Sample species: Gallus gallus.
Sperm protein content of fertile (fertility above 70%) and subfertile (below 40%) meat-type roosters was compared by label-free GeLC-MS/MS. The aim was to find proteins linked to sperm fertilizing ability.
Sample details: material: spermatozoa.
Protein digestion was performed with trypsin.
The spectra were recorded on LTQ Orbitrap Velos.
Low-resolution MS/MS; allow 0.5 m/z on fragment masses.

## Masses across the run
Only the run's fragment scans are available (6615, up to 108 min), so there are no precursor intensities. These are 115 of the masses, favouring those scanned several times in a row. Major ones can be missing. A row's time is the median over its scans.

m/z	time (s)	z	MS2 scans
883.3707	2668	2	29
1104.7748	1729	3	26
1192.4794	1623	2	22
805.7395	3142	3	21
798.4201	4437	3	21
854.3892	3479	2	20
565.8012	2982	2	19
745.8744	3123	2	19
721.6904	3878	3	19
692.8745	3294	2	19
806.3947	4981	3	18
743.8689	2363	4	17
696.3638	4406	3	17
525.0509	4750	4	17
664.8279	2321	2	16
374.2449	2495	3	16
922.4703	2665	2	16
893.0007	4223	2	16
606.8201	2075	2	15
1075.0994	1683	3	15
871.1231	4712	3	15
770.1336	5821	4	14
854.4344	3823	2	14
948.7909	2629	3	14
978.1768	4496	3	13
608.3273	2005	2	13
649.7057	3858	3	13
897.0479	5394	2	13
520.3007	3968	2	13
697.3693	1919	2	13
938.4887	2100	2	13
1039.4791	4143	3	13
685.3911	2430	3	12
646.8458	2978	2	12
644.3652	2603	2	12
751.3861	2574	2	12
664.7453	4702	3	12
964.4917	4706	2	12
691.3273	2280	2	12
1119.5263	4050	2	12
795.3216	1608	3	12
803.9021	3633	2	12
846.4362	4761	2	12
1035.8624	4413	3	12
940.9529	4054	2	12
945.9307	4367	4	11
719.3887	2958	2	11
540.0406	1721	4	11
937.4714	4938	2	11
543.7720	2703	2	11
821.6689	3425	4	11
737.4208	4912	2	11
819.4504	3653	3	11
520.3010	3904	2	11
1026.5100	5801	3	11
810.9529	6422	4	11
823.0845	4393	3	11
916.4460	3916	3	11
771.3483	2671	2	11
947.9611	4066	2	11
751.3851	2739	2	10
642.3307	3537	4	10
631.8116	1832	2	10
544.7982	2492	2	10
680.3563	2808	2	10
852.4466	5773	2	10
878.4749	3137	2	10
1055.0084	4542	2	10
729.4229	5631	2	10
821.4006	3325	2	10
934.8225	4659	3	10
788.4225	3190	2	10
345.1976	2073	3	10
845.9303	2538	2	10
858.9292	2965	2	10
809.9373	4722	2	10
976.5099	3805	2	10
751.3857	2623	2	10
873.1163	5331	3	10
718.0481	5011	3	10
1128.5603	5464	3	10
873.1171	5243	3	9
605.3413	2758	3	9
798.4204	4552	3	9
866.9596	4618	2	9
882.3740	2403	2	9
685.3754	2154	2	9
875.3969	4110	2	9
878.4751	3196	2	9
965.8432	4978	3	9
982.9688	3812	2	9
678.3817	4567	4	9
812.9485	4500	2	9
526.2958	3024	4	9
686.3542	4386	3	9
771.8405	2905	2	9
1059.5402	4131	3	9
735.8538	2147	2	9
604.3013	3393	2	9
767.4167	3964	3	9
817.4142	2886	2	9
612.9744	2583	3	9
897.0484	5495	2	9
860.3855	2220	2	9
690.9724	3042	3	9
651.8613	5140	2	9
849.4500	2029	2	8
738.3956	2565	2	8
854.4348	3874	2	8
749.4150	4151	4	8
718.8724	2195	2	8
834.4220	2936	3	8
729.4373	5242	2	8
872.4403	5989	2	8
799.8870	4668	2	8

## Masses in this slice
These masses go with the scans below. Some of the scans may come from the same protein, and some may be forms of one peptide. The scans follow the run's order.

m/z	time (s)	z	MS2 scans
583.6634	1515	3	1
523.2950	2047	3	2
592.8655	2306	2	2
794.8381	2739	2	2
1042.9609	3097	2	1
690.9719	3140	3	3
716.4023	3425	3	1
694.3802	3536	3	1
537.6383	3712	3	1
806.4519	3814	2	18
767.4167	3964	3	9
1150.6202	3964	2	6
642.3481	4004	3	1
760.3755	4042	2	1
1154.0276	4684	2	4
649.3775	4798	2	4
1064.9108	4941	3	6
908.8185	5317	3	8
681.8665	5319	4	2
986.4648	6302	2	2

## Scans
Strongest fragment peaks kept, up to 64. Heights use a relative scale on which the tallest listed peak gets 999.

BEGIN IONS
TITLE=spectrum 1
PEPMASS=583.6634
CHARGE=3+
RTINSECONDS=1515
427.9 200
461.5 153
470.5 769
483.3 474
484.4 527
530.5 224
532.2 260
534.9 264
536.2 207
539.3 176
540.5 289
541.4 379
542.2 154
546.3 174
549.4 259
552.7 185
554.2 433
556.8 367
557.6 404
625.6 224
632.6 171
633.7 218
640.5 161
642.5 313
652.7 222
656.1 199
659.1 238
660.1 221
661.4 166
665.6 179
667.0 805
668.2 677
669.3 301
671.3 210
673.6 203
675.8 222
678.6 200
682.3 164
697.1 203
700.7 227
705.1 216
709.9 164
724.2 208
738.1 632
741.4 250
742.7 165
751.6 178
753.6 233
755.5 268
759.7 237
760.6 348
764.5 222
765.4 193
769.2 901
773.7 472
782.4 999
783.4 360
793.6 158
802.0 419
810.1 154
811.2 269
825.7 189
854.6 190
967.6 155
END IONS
Best match: VIKREDLINNAAHAGK
Confidence in the match: high
Labelled peaks: y8 = 782.4, y14^2 = 769.2, y13^3 = 470.5, b13^2 = 738.1, b8^2 = 484.4, y5 = 483.3, b14^2 = 773.7, y6 = 554.2, b15^2 = 802.0, b9^2 = 541.4, y8 M+1 = 783.4, b6 = 741.4, y13^2 = 705.1, b7^2 = 427.9, b7 = 854.6, y15^2 = 825.7, b8 = 967.6

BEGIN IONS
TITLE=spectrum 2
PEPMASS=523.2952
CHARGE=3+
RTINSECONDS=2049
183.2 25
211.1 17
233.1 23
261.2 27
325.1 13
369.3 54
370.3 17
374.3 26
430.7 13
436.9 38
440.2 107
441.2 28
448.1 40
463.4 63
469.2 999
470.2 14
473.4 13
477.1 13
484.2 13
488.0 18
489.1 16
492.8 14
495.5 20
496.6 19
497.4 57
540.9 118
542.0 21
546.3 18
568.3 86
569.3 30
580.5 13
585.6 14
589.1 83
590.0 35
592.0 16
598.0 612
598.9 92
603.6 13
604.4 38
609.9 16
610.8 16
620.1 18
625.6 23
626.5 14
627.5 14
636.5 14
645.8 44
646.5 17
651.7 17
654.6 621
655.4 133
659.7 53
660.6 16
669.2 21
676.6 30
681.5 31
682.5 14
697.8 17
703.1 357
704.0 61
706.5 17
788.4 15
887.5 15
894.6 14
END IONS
Best match: YPINSVNVLKAHGR
Confidence in the match: high
Labelled peaks: y13^3 = 469.2, y12^2 = 654.6, y11^2 = 598.0, y13^2 = 703.1, y10^2 = 540.9, y4 = 440.2, y5 = 568.3, y11-18^2 = 589.1, y9^2 = 497.4, y3 = 369.3, y8^2 = 448.1, y6 = 681.5, y5 M+1 = 569.3, y4 M+1 = 441.2, b2 = 261.2, b3 = 374.3, a2 = 233.1, b12^2 = 669.2, y3 M+1 = 370.3, y6 M+1 = 682.5

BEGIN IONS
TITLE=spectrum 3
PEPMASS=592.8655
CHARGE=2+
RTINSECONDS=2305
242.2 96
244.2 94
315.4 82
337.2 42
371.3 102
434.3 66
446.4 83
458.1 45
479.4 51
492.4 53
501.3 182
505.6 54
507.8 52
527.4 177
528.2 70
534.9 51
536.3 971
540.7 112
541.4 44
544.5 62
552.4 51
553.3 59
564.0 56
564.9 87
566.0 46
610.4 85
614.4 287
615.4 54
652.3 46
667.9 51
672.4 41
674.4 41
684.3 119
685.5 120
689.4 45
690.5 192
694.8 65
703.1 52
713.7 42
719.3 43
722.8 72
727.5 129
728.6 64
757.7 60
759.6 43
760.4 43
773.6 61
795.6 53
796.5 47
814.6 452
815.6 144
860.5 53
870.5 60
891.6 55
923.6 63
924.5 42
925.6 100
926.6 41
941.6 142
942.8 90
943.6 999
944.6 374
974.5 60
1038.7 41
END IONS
Best match: LKESLLSVAPK
Confidence in the match: high
Labelled peaks: y9 = 943.6, y10^2 = 536.3, y8 = 814.6, y9 M+1 = 944.6, y6 = 614.4, y5 = 501.3, y10-18^2 = 527.4, y8 M+1 = 815.6, b9 = 941.6, y7 = 727.5, b3 = 371.3, y9-18 = 925.6, b2 = 242.2, y2 = 244.2, b9 M+1 = 942.8, y3 = 315.4, y7 M+1 = 728.6, b9-18 = 923.6, b8 = 870.5, b5-18 = 553.3, y6 M+1 = 615.4, b10 = 1038.7

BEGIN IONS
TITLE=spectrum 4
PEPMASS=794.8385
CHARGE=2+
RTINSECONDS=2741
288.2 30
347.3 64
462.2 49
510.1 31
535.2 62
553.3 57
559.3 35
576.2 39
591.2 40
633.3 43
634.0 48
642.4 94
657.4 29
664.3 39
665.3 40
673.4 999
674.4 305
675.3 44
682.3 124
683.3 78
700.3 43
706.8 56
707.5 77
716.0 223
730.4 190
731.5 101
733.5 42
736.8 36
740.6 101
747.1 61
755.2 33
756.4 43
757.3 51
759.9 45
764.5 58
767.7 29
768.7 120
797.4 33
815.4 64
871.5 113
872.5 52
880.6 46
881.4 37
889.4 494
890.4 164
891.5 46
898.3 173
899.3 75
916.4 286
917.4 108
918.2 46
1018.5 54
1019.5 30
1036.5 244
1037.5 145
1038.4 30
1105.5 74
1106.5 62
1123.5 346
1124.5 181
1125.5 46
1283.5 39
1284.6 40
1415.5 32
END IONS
Best match: GTFC[Carbamidomethyl]SFDTPNDATR
Confidence in the match: high
Labelled peaks: y6 = 673.4, y8 = 889.4, y10 = 1123.5, y6 M+1 = 674.4, b8 = 916.4, y9 = 1036.5, y12^2 = 716.0, y10 M+1 = 1124.5, b8-18 = 898.3, y8 M+1 = 890.4, y9 M+1 = 1037.5, b6-18 = 682.3, y8-18 = 871.5, b8 M+1 = 917.4, y11^2 = 642.4, b8-18 M+1 = 899.3, y10-18 = 1105.5, y3 = 347.3, b7 = 815.4, b5-18 = 535.2, y9-18 = 1018.5, y8-18 M+1 = 872.5, y4 = 462.2, b6 = 700.3, y7-18 = 756.4, y11 M+1 = 1284.6, y11 = 1283.5, y5 = 576.2, y5-17 = 559.3, b7-18 = 797.4, b3-18 = 288.2

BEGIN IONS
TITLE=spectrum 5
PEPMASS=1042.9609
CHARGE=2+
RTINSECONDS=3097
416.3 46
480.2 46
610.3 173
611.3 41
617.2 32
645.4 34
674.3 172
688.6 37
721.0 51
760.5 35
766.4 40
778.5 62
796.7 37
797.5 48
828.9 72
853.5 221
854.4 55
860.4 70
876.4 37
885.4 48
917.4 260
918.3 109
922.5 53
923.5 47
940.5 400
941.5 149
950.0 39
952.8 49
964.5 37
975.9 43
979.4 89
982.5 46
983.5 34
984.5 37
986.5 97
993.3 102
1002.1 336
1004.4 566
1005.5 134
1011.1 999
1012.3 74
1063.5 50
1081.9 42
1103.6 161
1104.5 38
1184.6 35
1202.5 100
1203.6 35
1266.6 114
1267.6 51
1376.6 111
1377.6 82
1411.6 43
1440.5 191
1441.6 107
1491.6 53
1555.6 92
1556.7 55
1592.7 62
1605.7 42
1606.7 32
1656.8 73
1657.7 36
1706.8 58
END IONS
Best match: VSELTDC[Propionamide]YVSGWGHTGM[Oxidation]R
Confidence in the match: fairly high
Labelled peaks: y9 = 1004.4, y8 = 917.4, y12 = 1440.5, y6 = 674.3, y10 = 1103.6, y9 M+1 = 1005.5, y11 = 1266.6, y8 M+1 = 918.3, y12 M+1 = 1441.6, y17^2 = 993.3, y9-18 = 986.5, y13 = 1555.6, y14 = 1656.8, y14^2 = 828.9, y7 = 860.4, y13^2 = 778.5, b15 = 1706.8, y13 M+1 = 1556.7, y12^2 = 721.0, y11 M+1 = 1267.6, b9-18 = 1063.5, y15^2 = 885.4, b8 = 982.5, y4 = 480.2, b12 = 1411.6, b14 = 1605.7, y16^2 = 950.0, y10 M+1 = 1104.5, y15-18^2 = 876.4, b8-18 = 964.5, y14 M+1 = 1657.7, b6 = 645.4, b8 M+1 = 983.5, b14 M+1 = 1606.7, y5 = 617.2

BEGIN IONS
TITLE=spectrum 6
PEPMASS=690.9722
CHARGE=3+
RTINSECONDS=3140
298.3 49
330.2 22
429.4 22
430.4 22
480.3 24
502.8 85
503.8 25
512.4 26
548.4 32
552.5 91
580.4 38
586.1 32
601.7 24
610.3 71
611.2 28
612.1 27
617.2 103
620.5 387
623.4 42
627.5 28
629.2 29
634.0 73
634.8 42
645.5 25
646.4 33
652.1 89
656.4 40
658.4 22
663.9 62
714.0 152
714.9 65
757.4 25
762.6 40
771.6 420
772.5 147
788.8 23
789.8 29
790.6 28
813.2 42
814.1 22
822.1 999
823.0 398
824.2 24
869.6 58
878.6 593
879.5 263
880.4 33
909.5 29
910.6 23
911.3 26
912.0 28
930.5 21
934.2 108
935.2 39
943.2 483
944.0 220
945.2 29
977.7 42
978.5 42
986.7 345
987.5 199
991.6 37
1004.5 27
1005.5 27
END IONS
Relative to scan 5, the neutral mass is about 14.01 Da lighter. Recurring here: scan 5's y4, y5 and y9. Moved by the same mass, divided by the ion's charge: that scan's y12^2 to 714.0, y13^2 to 771.6, y14^2 to 822.1, y15^2 to 878.6, y16^2 to 943.2.
Best match: VSELTDC[Carbamidomethyl]YVSGWGHTGM[Oxidation]R
Confidence in the match: high
Labelled peaks: y14^2 = 822.1, y15^2 = 878.6, y16^2 = 943.2, y13^2 = 771.6, y17^2 = 986.7, y12^2 = 714.0, y16-18^2 = 934.2, y5 = 617.2, y10^2 = 552.5, y17-18^3 = 652.1, y9^2 = 502.8, y9 = 1004.5, y4 = 480.3, b4 = 429.4

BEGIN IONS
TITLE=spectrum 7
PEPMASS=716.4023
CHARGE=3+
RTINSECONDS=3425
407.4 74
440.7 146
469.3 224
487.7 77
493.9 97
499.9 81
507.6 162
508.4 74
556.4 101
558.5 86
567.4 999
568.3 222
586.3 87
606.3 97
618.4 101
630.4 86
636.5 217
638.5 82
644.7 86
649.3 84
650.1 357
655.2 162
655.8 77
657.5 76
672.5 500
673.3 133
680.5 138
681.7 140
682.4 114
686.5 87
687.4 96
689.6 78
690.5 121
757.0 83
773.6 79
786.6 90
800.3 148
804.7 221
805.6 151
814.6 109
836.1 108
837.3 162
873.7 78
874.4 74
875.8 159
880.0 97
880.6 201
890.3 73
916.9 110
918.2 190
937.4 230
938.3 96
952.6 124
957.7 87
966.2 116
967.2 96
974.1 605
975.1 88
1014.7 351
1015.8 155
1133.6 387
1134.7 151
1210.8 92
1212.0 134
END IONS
Best match: TVISKFQPLPVGPM[Oxidation]PPPTPK
Confidence in the match: high
Labelled peaks: y11^2 = 567.4, y18^2 = 974.1, y13^2 = 672.5, y11 = 1133.6, y18^3 = 650.1, b9 = 1014.7, y9 = 937.4, b7 = 804.7, y6 = 636.5, y8 = 880.6, b9 M+1 = 1015.8, y11 M+1 = 1134.7, b18^2 = 952.6, y6-18 = 618.4, b10^2 = 556.4, b11^2 or y17-18^3 = 606.3, y9 M+1 = 938.3, b11 = 1210.8, b7-18 = 786.6, y16^2 = 874.4

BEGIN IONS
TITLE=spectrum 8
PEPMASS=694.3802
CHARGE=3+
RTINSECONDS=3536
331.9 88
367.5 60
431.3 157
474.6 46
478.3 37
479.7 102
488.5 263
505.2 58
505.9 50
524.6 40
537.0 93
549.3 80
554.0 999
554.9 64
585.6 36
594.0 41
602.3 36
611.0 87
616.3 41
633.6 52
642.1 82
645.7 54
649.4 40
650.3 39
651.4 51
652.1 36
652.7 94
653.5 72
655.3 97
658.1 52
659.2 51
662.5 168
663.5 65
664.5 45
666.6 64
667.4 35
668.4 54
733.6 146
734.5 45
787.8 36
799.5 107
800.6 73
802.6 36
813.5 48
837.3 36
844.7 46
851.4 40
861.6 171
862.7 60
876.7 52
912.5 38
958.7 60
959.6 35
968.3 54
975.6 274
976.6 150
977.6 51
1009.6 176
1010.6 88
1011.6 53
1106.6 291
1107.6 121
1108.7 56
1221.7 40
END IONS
Best match: RIHAALAQNPPIGSFDVFK
Confidence in the match: high
Labelled peaks: y10^2 = 554.0, y10 = 1106.6, b9 = 975.6, b9^2 = 488.5, y9 = 1009.6, b8 = 861.6, b6 = 662.5, b8^2 = 431.3, b9 M+1 = 976.6, b7 = 733.6, y10 M+1 = 1107.6, y7 = 799.5, y5 = 655.3, b10^2 = 537.0, y9 M+1 = 1010.6, b6^2 = 331.9, y11^2 = 611.0, b12^2 = 642.1, b5 = 549.3, b6 M+1 = 663.5, b8 M+1 = 862.7, b7 M+1 = 734.5, y8 = 912.5, b4 = 478.3, y15^2 = 802.6

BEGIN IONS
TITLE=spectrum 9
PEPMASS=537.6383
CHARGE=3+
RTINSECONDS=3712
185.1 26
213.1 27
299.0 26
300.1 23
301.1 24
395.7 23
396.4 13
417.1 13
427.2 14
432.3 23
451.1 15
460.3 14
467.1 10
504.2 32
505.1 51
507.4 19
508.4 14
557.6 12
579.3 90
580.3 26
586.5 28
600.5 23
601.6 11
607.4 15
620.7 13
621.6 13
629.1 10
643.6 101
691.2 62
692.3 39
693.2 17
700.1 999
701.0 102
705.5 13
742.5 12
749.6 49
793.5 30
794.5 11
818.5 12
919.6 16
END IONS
Best match: LVINGHAITIFQER
Confidence in the match: high
Labelled peaks: y12^2 = 700.1, y11^2 = 643.6, y4 = 579.3, y13^2 = 749.6, y6 = 793.5, y10^2 = 586.5, b2 = 213.1, a2 = 185.1, y4 M+1 = 580.3, y3 = 432.3, y6 M+1 = 794.5

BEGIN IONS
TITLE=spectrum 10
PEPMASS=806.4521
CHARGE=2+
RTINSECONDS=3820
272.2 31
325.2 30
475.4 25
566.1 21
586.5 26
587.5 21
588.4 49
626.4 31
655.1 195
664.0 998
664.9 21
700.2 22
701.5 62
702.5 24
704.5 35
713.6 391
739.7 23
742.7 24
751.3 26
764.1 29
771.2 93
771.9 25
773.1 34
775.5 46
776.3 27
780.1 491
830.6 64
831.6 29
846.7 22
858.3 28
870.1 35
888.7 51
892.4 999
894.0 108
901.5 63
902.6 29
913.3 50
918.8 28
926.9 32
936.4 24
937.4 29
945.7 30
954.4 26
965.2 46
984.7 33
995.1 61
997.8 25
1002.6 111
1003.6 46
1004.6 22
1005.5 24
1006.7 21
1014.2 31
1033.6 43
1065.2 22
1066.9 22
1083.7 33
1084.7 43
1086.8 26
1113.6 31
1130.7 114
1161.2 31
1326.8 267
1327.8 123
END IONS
Best match: SVVPVQTAEILQEAK
Confidence in the match: high
Labelled peaks: y12^2 = 664.0, y13^2 = 713.6, y12 = 1326.8, y12-18^2 = 655.1, y12 M+1 = 1327.8, y10 = 1130.7, y9 = 1002.6, y7 = 830.6, y8 = 901.5, y6 = 701.5, y5 = 588.4, y9 M+1 = 1003.6, y10-17 = 1113.6, y8 M+1 = 902.6, y7 M+1 = 831.6, y4 = 475.4, y6 M+1 = 702.5

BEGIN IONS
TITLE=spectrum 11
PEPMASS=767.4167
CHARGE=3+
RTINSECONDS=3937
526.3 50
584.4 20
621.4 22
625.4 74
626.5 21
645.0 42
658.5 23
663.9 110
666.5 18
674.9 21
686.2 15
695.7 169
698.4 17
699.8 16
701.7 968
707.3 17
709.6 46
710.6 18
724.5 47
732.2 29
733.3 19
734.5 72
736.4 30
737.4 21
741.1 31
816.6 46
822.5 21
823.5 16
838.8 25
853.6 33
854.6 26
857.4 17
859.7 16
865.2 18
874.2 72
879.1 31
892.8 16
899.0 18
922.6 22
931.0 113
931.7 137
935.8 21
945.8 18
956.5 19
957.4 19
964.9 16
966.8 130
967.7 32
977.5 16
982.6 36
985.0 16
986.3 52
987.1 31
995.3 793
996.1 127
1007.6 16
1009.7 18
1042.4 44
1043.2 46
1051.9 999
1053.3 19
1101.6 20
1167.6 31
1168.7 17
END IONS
Best match: VVIGANDLTHLGQEVEVHTIR
Confidence in the match: high
Labelled peaks: y19^2 = 1051.9, y19^3 = 701.7, y18^2 = 995.3, y19-18^3 or y19-17^3 = 695.7, y17^2 = 966.8, y16^2 = 931.0, y18^3 = 663.9, y5 = 625.4, y15^2 = 874.2, y4 = 526.3, b14^2 = 724.5, y14^2 = 816.6, y8 = 982.6, y7 = 853.6, y10 = 1167.6, y6-18 = 736.4, y5 M+1 = 626.5, y10 M+1 = 1168.7

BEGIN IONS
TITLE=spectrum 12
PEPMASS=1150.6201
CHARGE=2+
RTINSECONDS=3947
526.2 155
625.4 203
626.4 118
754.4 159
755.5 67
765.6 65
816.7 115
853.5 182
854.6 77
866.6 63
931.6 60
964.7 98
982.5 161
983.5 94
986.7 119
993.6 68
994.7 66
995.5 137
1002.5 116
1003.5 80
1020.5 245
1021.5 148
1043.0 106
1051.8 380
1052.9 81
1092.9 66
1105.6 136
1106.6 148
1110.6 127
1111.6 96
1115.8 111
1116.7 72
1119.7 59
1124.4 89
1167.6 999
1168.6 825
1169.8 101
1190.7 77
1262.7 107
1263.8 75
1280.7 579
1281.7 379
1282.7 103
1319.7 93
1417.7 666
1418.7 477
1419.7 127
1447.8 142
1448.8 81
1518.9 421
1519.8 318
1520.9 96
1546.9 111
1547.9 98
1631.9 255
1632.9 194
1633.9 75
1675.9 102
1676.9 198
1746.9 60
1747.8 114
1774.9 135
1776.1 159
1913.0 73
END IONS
Same neutral mass as scan 11, at another charge and at about the same time. Recurring here: scan 11's y4, y5, y7, y8, y10, y14^2 and y19^2.
Best match: VVIGANDLTHLGQEVEVHTIR
Confidence in the match: high
Labelled peaks: y10 = 1167.6, y10 M+1 = 1168.6, y12 = 1417.7, y11 = 1280.7, y12 M+1 = 1418.7, y13 = 1518.9, y19^2 = 1051.8, y11 M+1 = 1281.7, y13 M+1 = 1519.8, y14 = 1631.9, b10 = 1020.5, y5 = 625.4, y14 M+1 = 1632.9, y7 = 853.5, y8 = 982.5, b17 M+1 = 1776.1, y6 = 754.4, y4 = 526.2, b10 M+1 = 1021.5, b14 = 1447.8, a11 = 1105.6, b17 = 1774.9, y9 = 1110.6, b10-18 = 1002.5, y14^2 = 816.7, b15 = 1546.9, y11-18 = 1262.7, b16 = 1675.9, b15 M+1 = 1547.9, y9 M+1 = 1111.6, y8 M+1 = 983.5, b14 M+1 = 1448.8, y7 M+1 = 854.6, b12 = 1190.7, y11-18 M+1 = 1263.8, y6 M+1 = 755.5, b8-17 = 765.6, b9-17 = 866.6, y15 = 1746.9

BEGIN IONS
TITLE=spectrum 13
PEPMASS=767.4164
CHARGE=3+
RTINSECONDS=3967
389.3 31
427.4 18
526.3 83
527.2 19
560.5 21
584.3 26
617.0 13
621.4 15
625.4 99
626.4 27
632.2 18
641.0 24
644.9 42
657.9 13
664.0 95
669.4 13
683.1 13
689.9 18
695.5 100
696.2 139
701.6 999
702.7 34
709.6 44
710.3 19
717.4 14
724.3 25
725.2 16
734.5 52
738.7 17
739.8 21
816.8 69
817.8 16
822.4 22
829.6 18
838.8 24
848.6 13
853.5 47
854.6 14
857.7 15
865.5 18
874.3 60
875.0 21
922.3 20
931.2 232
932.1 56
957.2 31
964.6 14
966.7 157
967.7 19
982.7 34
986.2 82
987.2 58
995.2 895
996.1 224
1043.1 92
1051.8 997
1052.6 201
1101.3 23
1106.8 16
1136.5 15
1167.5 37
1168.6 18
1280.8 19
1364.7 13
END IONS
Same precursor as scan 11. Shared peaks include scan 11's y8, y10, y16^2, y17^2, y18^2, y18^3, y19^2 and y19^3.
Best match: VVIGANDLTHLGQEVEVHTIR
Confidence in the match: high
Labelled peaks: y19^3 = 701.6, y19^2 = 1051.8, y18^2 = 995.2, y16^2 = 931.2, y17^2 = 966.7, y19-18^3 = 695.5, y5 = 625.4, y18^3 = 664.0, y4 = 526.3, y18-18^2 = 986.2, y20^3 = 734.5, y7 = 853.5, y10 = 1167.5, y8 = 982.7, y3 = 389.3, y5 M+1 = 626.4, y10^2 = 584.3, b14^2 = 724.3, y11^2 = 641.0, y20^2 = 1101.3, y4 M+1 = 527.2, y10 M+1 = 1168.6, y7 M+1 = 854.6

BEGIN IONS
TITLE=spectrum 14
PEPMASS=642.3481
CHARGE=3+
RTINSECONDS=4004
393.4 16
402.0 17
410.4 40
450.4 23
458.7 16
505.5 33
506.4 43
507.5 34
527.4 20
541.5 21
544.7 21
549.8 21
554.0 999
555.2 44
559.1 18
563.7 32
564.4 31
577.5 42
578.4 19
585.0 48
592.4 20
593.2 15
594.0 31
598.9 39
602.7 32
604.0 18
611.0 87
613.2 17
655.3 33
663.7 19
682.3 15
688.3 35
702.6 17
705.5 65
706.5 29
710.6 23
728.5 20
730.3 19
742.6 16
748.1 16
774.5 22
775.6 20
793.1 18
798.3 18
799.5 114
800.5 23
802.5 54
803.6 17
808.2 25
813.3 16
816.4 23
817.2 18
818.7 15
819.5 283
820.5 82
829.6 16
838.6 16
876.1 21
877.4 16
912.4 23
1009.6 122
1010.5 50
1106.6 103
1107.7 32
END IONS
Against scan 8, the neutral mass is about 156.10 Da lighter. The peaks in common include scan 8's y7, y9, y10, y10^2 and y11^2. Moved by the same mass, divided by the ion's charge: that scan's b6 to 506.4 (b5 here), b7 to 577.5 (b6 here), b8 to 705.5 (b7 here), b9 to 819.5 (b8 here), b9^2 to 410.4 (b8^2 here).
Best match: IHAALAQNPPIGSFDVFK
Confidence in the match: high
Labelled peaks: y10^2 = 554.0, b8 = 819.5, y9 = 1009.6, y7 = 799.5, y10 = 1106.6, y11^2 = 611.0, b8 M+1 = 820.5, b7 = 705.5, y9 M+1 = 1010.5, b5 = 506.4, b6 = 577.5, b8^2 = 410.4, y9^2 = 505.5, y10 M+1 = 1107.7, b7 M+1 = 706.5, y13^2 = 710.6, y7 M+1 = 800.5, b12^2 = 592.4, b6 M+1 = 578.4

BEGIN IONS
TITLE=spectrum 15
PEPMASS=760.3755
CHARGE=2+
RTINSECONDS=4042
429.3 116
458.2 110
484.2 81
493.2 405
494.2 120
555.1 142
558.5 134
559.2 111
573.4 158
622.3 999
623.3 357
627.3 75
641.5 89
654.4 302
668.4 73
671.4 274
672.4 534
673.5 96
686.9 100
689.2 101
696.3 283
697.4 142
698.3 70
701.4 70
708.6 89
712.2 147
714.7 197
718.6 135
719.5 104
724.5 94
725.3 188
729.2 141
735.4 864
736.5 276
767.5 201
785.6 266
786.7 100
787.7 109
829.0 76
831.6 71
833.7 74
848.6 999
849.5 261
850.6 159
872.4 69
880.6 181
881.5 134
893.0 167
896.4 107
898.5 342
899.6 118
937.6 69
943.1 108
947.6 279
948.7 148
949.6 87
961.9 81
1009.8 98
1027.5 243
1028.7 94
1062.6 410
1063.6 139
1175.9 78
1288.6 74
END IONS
Best match: AGDTLDVLLENM[Oxidation]GR
Confidence in the match: high
Labelled peaks: y5 = 622.3, y7 = 848.6, y6 = 735.4, b7 = 672.4, y9 = 1062.6, y4 = 493.2, y5 M+1 = 623.3, b9 = 898.5, b7-18 = 654.4, y8 = 947.6, y6 M+1 = 736.5, b8 = 785.6, y7 M+1 = 849.5, b10 = 1027.5, b8-18 = 767.5, b9-18 = 880.6, b6 = 573.4, y8 M+1 = 948.7, y9 M+1 = 1063.6, y4 M+1 = 494.2, b9 M+1 = 899.6, b5 = 458.2, b8 M+1 = 786.7, b7 M+1 = 673.5, b10 M+1 = 1028.7, y10 = 1175.9, b12 = 1288.6, y7-17 = 831.6

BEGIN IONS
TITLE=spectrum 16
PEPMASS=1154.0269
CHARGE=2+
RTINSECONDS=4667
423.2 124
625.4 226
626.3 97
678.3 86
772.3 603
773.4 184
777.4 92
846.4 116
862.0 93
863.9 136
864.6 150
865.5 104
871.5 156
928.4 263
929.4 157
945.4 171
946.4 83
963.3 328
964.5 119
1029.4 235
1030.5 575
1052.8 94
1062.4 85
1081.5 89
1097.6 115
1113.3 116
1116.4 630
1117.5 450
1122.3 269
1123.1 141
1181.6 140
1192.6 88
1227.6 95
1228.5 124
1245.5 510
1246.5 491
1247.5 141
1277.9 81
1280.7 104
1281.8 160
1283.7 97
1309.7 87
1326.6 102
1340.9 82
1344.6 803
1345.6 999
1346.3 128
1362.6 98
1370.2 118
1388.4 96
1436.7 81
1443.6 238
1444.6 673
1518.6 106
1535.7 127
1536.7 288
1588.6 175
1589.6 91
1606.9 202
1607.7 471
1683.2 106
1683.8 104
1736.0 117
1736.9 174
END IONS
Best match: WADAGAEYVVESTGVFTTM[Oxidation]EK
Confidence in the match: high
Labelled peaks: y12 = 1344.6, y10 = 1116.4, y6 = 772.3, y11 = 1245.5, y11 M+1 = 1246.5, y10 M+1 = 1117.5, b9 = 963.3, y8 = 928.4, y13 = 1443.6, y9 = 1029.4, y5 = 625.4, y14 = 1606.9, y6 M+1 = 773.4, b9-18 = 945.4, y8 M+1 = 929.4, y7 = 871.5, b15 = 1535.7, y11-17 = 1228.5, y3 = 423.2, y15 = 1736.0, b8-18 = 846.4, y12-18 = 1326.6, y5 M+1 = 626.3, b10 = 1062.4, b9-18 M+1 = 946.4, b14 = 1436.7

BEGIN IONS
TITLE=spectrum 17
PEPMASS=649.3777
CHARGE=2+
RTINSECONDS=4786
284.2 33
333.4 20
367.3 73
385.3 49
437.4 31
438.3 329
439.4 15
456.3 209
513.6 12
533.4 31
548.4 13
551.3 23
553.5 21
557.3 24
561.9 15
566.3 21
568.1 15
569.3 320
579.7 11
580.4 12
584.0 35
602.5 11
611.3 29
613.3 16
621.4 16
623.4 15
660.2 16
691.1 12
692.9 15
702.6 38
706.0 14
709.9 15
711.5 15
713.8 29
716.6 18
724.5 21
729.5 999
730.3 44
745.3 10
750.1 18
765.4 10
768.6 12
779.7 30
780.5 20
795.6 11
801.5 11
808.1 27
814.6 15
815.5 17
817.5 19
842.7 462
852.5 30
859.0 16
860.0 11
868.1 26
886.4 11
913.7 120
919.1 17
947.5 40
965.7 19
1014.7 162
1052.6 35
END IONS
Best match: [Acetyl]-AAVTALPVSLSAR
Confidence in the match: high
Labelled peaks: y7 = 729.5, y8 = 842.7, b5-18 = 438.3, b6 = 569.3, b5 = 456.3, y10 = 1014.7, y9 = 913.7, b4-18 = 367.3, b4 = 385.3, y7 M+1 = 730.3, b10-18 = 947.5, b11 = 1052.6, b3 = 284.2, y5 = 533.4, b9 = 852.5, y11^2 = 557.3, b6-18 = 551.3, b5-18 M+1 = 439.4

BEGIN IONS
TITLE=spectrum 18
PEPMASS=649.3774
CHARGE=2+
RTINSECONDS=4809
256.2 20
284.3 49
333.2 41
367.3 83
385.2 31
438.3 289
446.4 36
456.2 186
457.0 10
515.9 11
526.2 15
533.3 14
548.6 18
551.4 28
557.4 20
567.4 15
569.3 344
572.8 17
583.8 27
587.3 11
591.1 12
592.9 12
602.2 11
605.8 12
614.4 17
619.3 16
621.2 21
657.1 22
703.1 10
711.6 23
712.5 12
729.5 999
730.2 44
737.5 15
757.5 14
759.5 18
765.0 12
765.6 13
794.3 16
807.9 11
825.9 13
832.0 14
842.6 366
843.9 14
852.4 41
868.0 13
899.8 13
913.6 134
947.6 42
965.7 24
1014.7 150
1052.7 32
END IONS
Same precursor as scan 17 and at about the same time. Recurring here: scan 17's b5, b6, b9, b11, y7, y8, y9 and y10.
Best match: [Acetyl]-AAVTALPVSLSAR
Confidence in the match: high
Labelled peaks: y7 = 729.5, y8 = 842.6, b6 = 569.3, b5-18 = 438.3, b5 = 456.2, y10 = 1014.7, y9 = 913.6, b4-18 = 367.3, b3 = 284.3, b10-18 = 947.6, y3 = 333.2, b9 = 852.4, y4 = 446.4, b11 = 1052.7, b4 = 385.2, b6-18 = 551.4, b10 = 965.7, y7-18 = 711.6, b5 M+1 = 457.0

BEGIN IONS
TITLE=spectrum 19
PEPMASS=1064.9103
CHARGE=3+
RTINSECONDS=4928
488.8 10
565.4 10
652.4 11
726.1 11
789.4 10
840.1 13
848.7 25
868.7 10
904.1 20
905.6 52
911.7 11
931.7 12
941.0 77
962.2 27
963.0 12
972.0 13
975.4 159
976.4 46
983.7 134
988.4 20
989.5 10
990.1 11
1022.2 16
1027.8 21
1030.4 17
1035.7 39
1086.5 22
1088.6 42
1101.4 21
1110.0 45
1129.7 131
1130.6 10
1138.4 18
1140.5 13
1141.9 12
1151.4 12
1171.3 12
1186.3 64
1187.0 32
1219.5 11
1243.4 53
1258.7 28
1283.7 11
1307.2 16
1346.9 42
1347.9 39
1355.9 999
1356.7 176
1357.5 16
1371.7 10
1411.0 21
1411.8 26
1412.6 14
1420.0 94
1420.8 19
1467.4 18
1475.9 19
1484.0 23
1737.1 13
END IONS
Best match: LLQQPQNLSTFINRPALGILPPENFSER
Confidence in the match: high
Labelled peaks: y24^2 = 1355.9, y8 = 975.4, y26-18^3 = 983.7, y20^2 = 1129.7, y25^2 = 1420.0, y21^2 = 1186.3, y22^2 = 1243.4, y16^2 = 905.6, y8 M+1 = 976.4, b20^2 = 1110.0, y9 = 1088.6, y24-18^2 = 1346.9, y18^2 = 1035.7, y11 = 1258.7, y17^2 = 962.2, y15^2 = 848.7, y26^2 = 1484.0, y19^2 = 1086.5

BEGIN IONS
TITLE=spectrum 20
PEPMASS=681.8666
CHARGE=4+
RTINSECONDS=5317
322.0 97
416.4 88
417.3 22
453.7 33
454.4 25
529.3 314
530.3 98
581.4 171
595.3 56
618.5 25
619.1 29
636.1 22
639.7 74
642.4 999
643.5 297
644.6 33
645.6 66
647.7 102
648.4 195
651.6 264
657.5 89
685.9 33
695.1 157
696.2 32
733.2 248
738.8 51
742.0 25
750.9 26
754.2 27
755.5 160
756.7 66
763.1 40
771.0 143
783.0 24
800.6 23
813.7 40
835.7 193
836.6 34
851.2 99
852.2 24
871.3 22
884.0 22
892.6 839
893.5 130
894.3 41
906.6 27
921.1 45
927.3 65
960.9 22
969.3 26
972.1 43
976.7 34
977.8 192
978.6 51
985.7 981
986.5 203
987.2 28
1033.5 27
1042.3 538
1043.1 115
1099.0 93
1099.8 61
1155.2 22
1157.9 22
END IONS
Best match: AFRPGIYTSTQHFYNWILLQLR
Confidence in the match: high
Labelled peaks: y5 = 642.4, b16^2 = 985.7, b15^2 = 892.6, y16^2 or b17^2 = 1042.3, b5 or y4 = 529.3, y5 M+1 = 643.5, b14^2 = 835.7, y6 = 755.5, y16^3 or b17^3 = 695.1, b21^3 = 851.2, b6^2 or y5^2 = 322.0, y17^2 or b18^2 = 1099.0, b16^3 = 657.5, y3 = 416.4, y6 M+1 = 756.7, y3 M+1 = 417.3, b19^2 = 1155.2

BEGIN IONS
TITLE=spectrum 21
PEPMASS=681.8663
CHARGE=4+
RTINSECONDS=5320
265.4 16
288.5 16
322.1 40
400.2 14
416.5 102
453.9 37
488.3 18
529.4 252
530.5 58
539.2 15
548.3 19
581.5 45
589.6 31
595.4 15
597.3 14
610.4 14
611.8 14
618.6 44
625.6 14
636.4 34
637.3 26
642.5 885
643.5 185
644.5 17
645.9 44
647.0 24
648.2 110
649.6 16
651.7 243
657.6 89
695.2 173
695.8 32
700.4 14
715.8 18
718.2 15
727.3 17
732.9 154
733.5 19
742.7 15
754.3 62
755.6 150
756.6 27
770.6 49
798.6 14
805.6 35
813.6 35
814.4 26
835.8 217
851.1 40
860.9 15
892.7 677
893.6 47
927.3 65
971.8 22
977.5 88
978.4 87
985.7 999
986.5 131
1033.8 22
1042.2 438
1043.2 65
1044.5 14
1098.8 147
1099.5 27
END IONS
The same precursor as scan 20 and at about the same time. Shared peaks include that scan's b14^2, b15^2, b16^2, b16^3, y3, y5 and y6.
Best match: AFRPGIYTSTQHFYNWILLQLR
Confidence in the match: high
Labelled peaks: b16^2 = 985.7, y5 = 642.5, b15^2 = 892.7, y16^2 or b17^2 = 1042.2, y4 or b5 = 529.4, b16-18^3 or b16-17^3 = 651.7, b14^2 = 835.8, y5 M+1 = 643.5, y16^3 or b17^3 = 695.2, y17^3 or b18^3 = 732.9, y6 = 755.6, y17^2 or b18^2 = 1098.8, y3 = 416.5, b16^3 = 657.6, b8^2 = 453.9, b7 = 805.6, y6 M+1 = 756.6

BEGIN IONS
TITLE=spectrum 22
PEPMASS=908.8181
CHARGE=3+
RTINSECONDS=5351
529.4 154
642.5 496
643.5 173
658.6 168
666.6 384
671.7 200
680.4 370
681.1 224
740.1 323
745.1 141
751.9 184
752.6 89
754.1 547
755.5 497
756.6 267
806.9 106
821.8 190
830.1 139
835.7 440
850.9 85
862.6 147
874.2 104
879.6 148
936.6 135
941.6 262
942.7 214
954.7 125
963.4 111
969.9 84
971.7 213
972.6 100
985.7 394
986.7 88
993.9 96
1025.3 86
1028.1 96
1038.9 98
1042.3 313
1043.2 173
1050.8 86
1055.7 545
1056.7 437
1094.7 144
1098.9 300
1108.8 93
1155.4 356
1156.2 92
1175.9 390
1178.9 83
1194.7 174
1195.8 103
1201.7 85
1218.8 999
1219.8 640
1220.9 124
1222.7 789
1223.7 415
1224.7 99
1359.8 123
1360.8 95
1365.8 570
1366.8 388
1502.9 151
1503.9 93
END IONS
The same neutral mass as scan 21, at another charge. Recurring here: scan 21's b14^2, b16^2, y5 and y6.
Best match: AFRPGIYTSTQHFYNWILLQLR
Confidence in the match: high
Labelled peaks: y9 = 1218.8, b11 = 1222.7, y9 M+1 = 1219.8, y10 = 1365.8, b13^2 = 754.1, y8 = 1055.7, y6 = 755.5, y5 = 642.5, b14^2 = 835.7, y8 M+1 = 1056.7, b11 M+1 = 1223.7, b16^2 = 985.7, y19^2 = 1175.9, y10 M+1 = 1366.8, b12^2 = 680.4, b19^2 = 1155.4, y16^2 or b17^2 = 1042.3, y17^2 or b18^2 = 1098.9, y6 M+1 = 756.6, y7 = 941.6, y11^2 or y18^3 = 751.9, y5 M+1 = 643.5, y4 = 529.4, y11 = 1502.9, b10 = 1094.7, b13-18^2 = 745.1, b12 = 1359.8, b12 M+1 = 1360.8, y11 M+1 = 1503.9, y9-17 = 1201.7

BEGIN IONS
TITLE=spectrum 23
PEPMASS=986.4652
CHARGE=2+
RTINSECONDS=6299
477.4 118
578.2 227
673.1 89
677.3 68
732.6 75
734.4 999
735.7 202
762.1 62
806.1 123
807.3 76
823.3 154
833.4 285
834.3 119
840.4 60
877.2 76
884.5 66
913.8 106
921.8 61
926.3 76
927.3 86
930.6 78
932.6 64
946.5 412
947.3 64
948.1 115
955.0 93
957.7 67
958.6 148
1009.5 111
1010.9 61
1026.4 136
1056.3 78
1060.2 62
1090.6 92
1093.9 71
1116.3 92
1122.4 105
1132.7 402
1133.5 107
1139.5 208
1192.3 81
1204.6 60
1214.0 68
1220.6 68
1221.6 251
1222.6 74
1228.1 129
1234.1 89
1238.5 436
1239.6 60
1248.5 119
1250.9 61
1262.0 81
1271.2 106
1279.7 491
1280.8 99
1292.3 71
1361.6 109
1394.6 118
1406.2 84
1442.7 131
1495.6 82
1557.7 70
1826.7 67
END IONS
Best match: DNNADYFWLVGVTSWGK
Confidence in the match: high
Labelled peaks: y7 = 734.4, y11 = 1279.7, b10 = 1238.5, y9 = 946.5, y10 = 1132.7, y8 = 833.4, y5 = 578.2, b9 = 1139.5, b7-17 = 823.3, b8 = 1026.4, y12 = 1442.7, y14-18^2 = 806.1, y8 M+1 = 834.3, b12 = 1394.6, y4 = 477.4, y10 M+1 = 1133.5, b9-17 = 1122.4, y11 M+1 = 1280.8, b13 = 1495.6, y13 = 1557.7, b10-18 = 1220.6, y6 = 677.3, y9 M+1 = 947.3, b10 M+1 = 1239.6, b7 = 840.4

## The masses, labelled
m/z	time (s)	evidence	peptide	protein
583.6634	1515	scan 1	VIKREDLINNAAHAGK	ABAT
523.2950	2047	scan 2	YPINSVNVLKAHGR	TCP1
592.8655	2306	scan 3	LKESLLSVAPK	ABAT
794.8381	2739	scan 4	GTFC[Carbamidomethyl]SFDTPNDATR	ABAT
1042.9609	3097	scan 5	VSELTDC[Propionamide]YVSGWGHTGM[Oxidation]R	ACRL
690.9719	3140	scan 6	VSELTDC[Carbamidomethyl]YVSGWGHTGM[Oxidation]R	ACRL
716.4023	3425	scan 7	TVISKFQPLPVGPM[Oxidation]PPPTPK	GLB1L
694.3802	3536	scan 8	RIHAALAQNPPIGSFDVFK	CCDC170
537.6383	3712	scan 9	LVINGHAITIFQER	GAPDH
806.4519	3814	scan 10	SVVPVQTAEILQEAK	ACRL
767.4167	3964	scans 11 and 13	VVIGANDLTHLGQEVEVHTIR	ACRL
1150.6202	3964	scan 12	VVIGANDLTHLGQEVEVHTIR	ACRL
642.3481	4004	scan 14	IHAALAQNPPIGSFDVFK	CCDC170
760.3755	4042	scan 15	AGDTLDVLLENM[Oxidation]GR	GLB1L
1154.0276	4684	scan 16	WADAGAEYVVESTGVFTTM[Oxidation]EK	GAPDH
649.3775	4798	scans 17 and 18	[Acetyl]-AAVTALPVSLSAR	CCDC170
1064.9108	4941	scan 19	LLQQPQNLSTFINRPALGILPPENFSER	ABAT
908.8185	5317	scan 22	AFRPGIYTSTQHFYNWILLQLR	ACRL
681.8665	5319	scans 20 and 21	AFRPGIYTSTQHFYNWILLQLR	ACRL
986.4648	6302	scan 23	DNNADYFWLVGVTSWGK	ACRL

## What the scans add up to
- Scans 1, 3, 4 and 19: 4 peptides of 4-aminobutyrate aminotransferase, mitochondrial (ABAT, E1C8M8). These scans cover residues 115-153, 398-413 and 437-450 of its 500 residues.
- Scans 5, 6, 10, 11, 12, 13, 20, 21, 22 and 23: 5 peptides of Acrosin (ACRL, A0A8V0Y0N1). These scans cover residues 107-127, 171-203, 251-267 and 272-293 of its 354 residues.
- Scans 7 and 15: 2 peptides of Galactosidase beta 1 like (GLB1L, A0A8V0ZI47). These scans cover residues 348-367 and 465-478 of its 633 residues.
- Scans 8, 14, 17 and 18: 3 peptides of Sugar phosphate phosphatase (CCDC170, A0A8V0XT60). These scans cover residues 2-14 and 122-140 of its 440 residues.
- Scans 9 and 16: 2 peptides of Glyceraldehyde-3-phosphate dehydrogenase (GAPDH, P00356). These scans cover residues 65-78 and 85-105 of its 333 residues.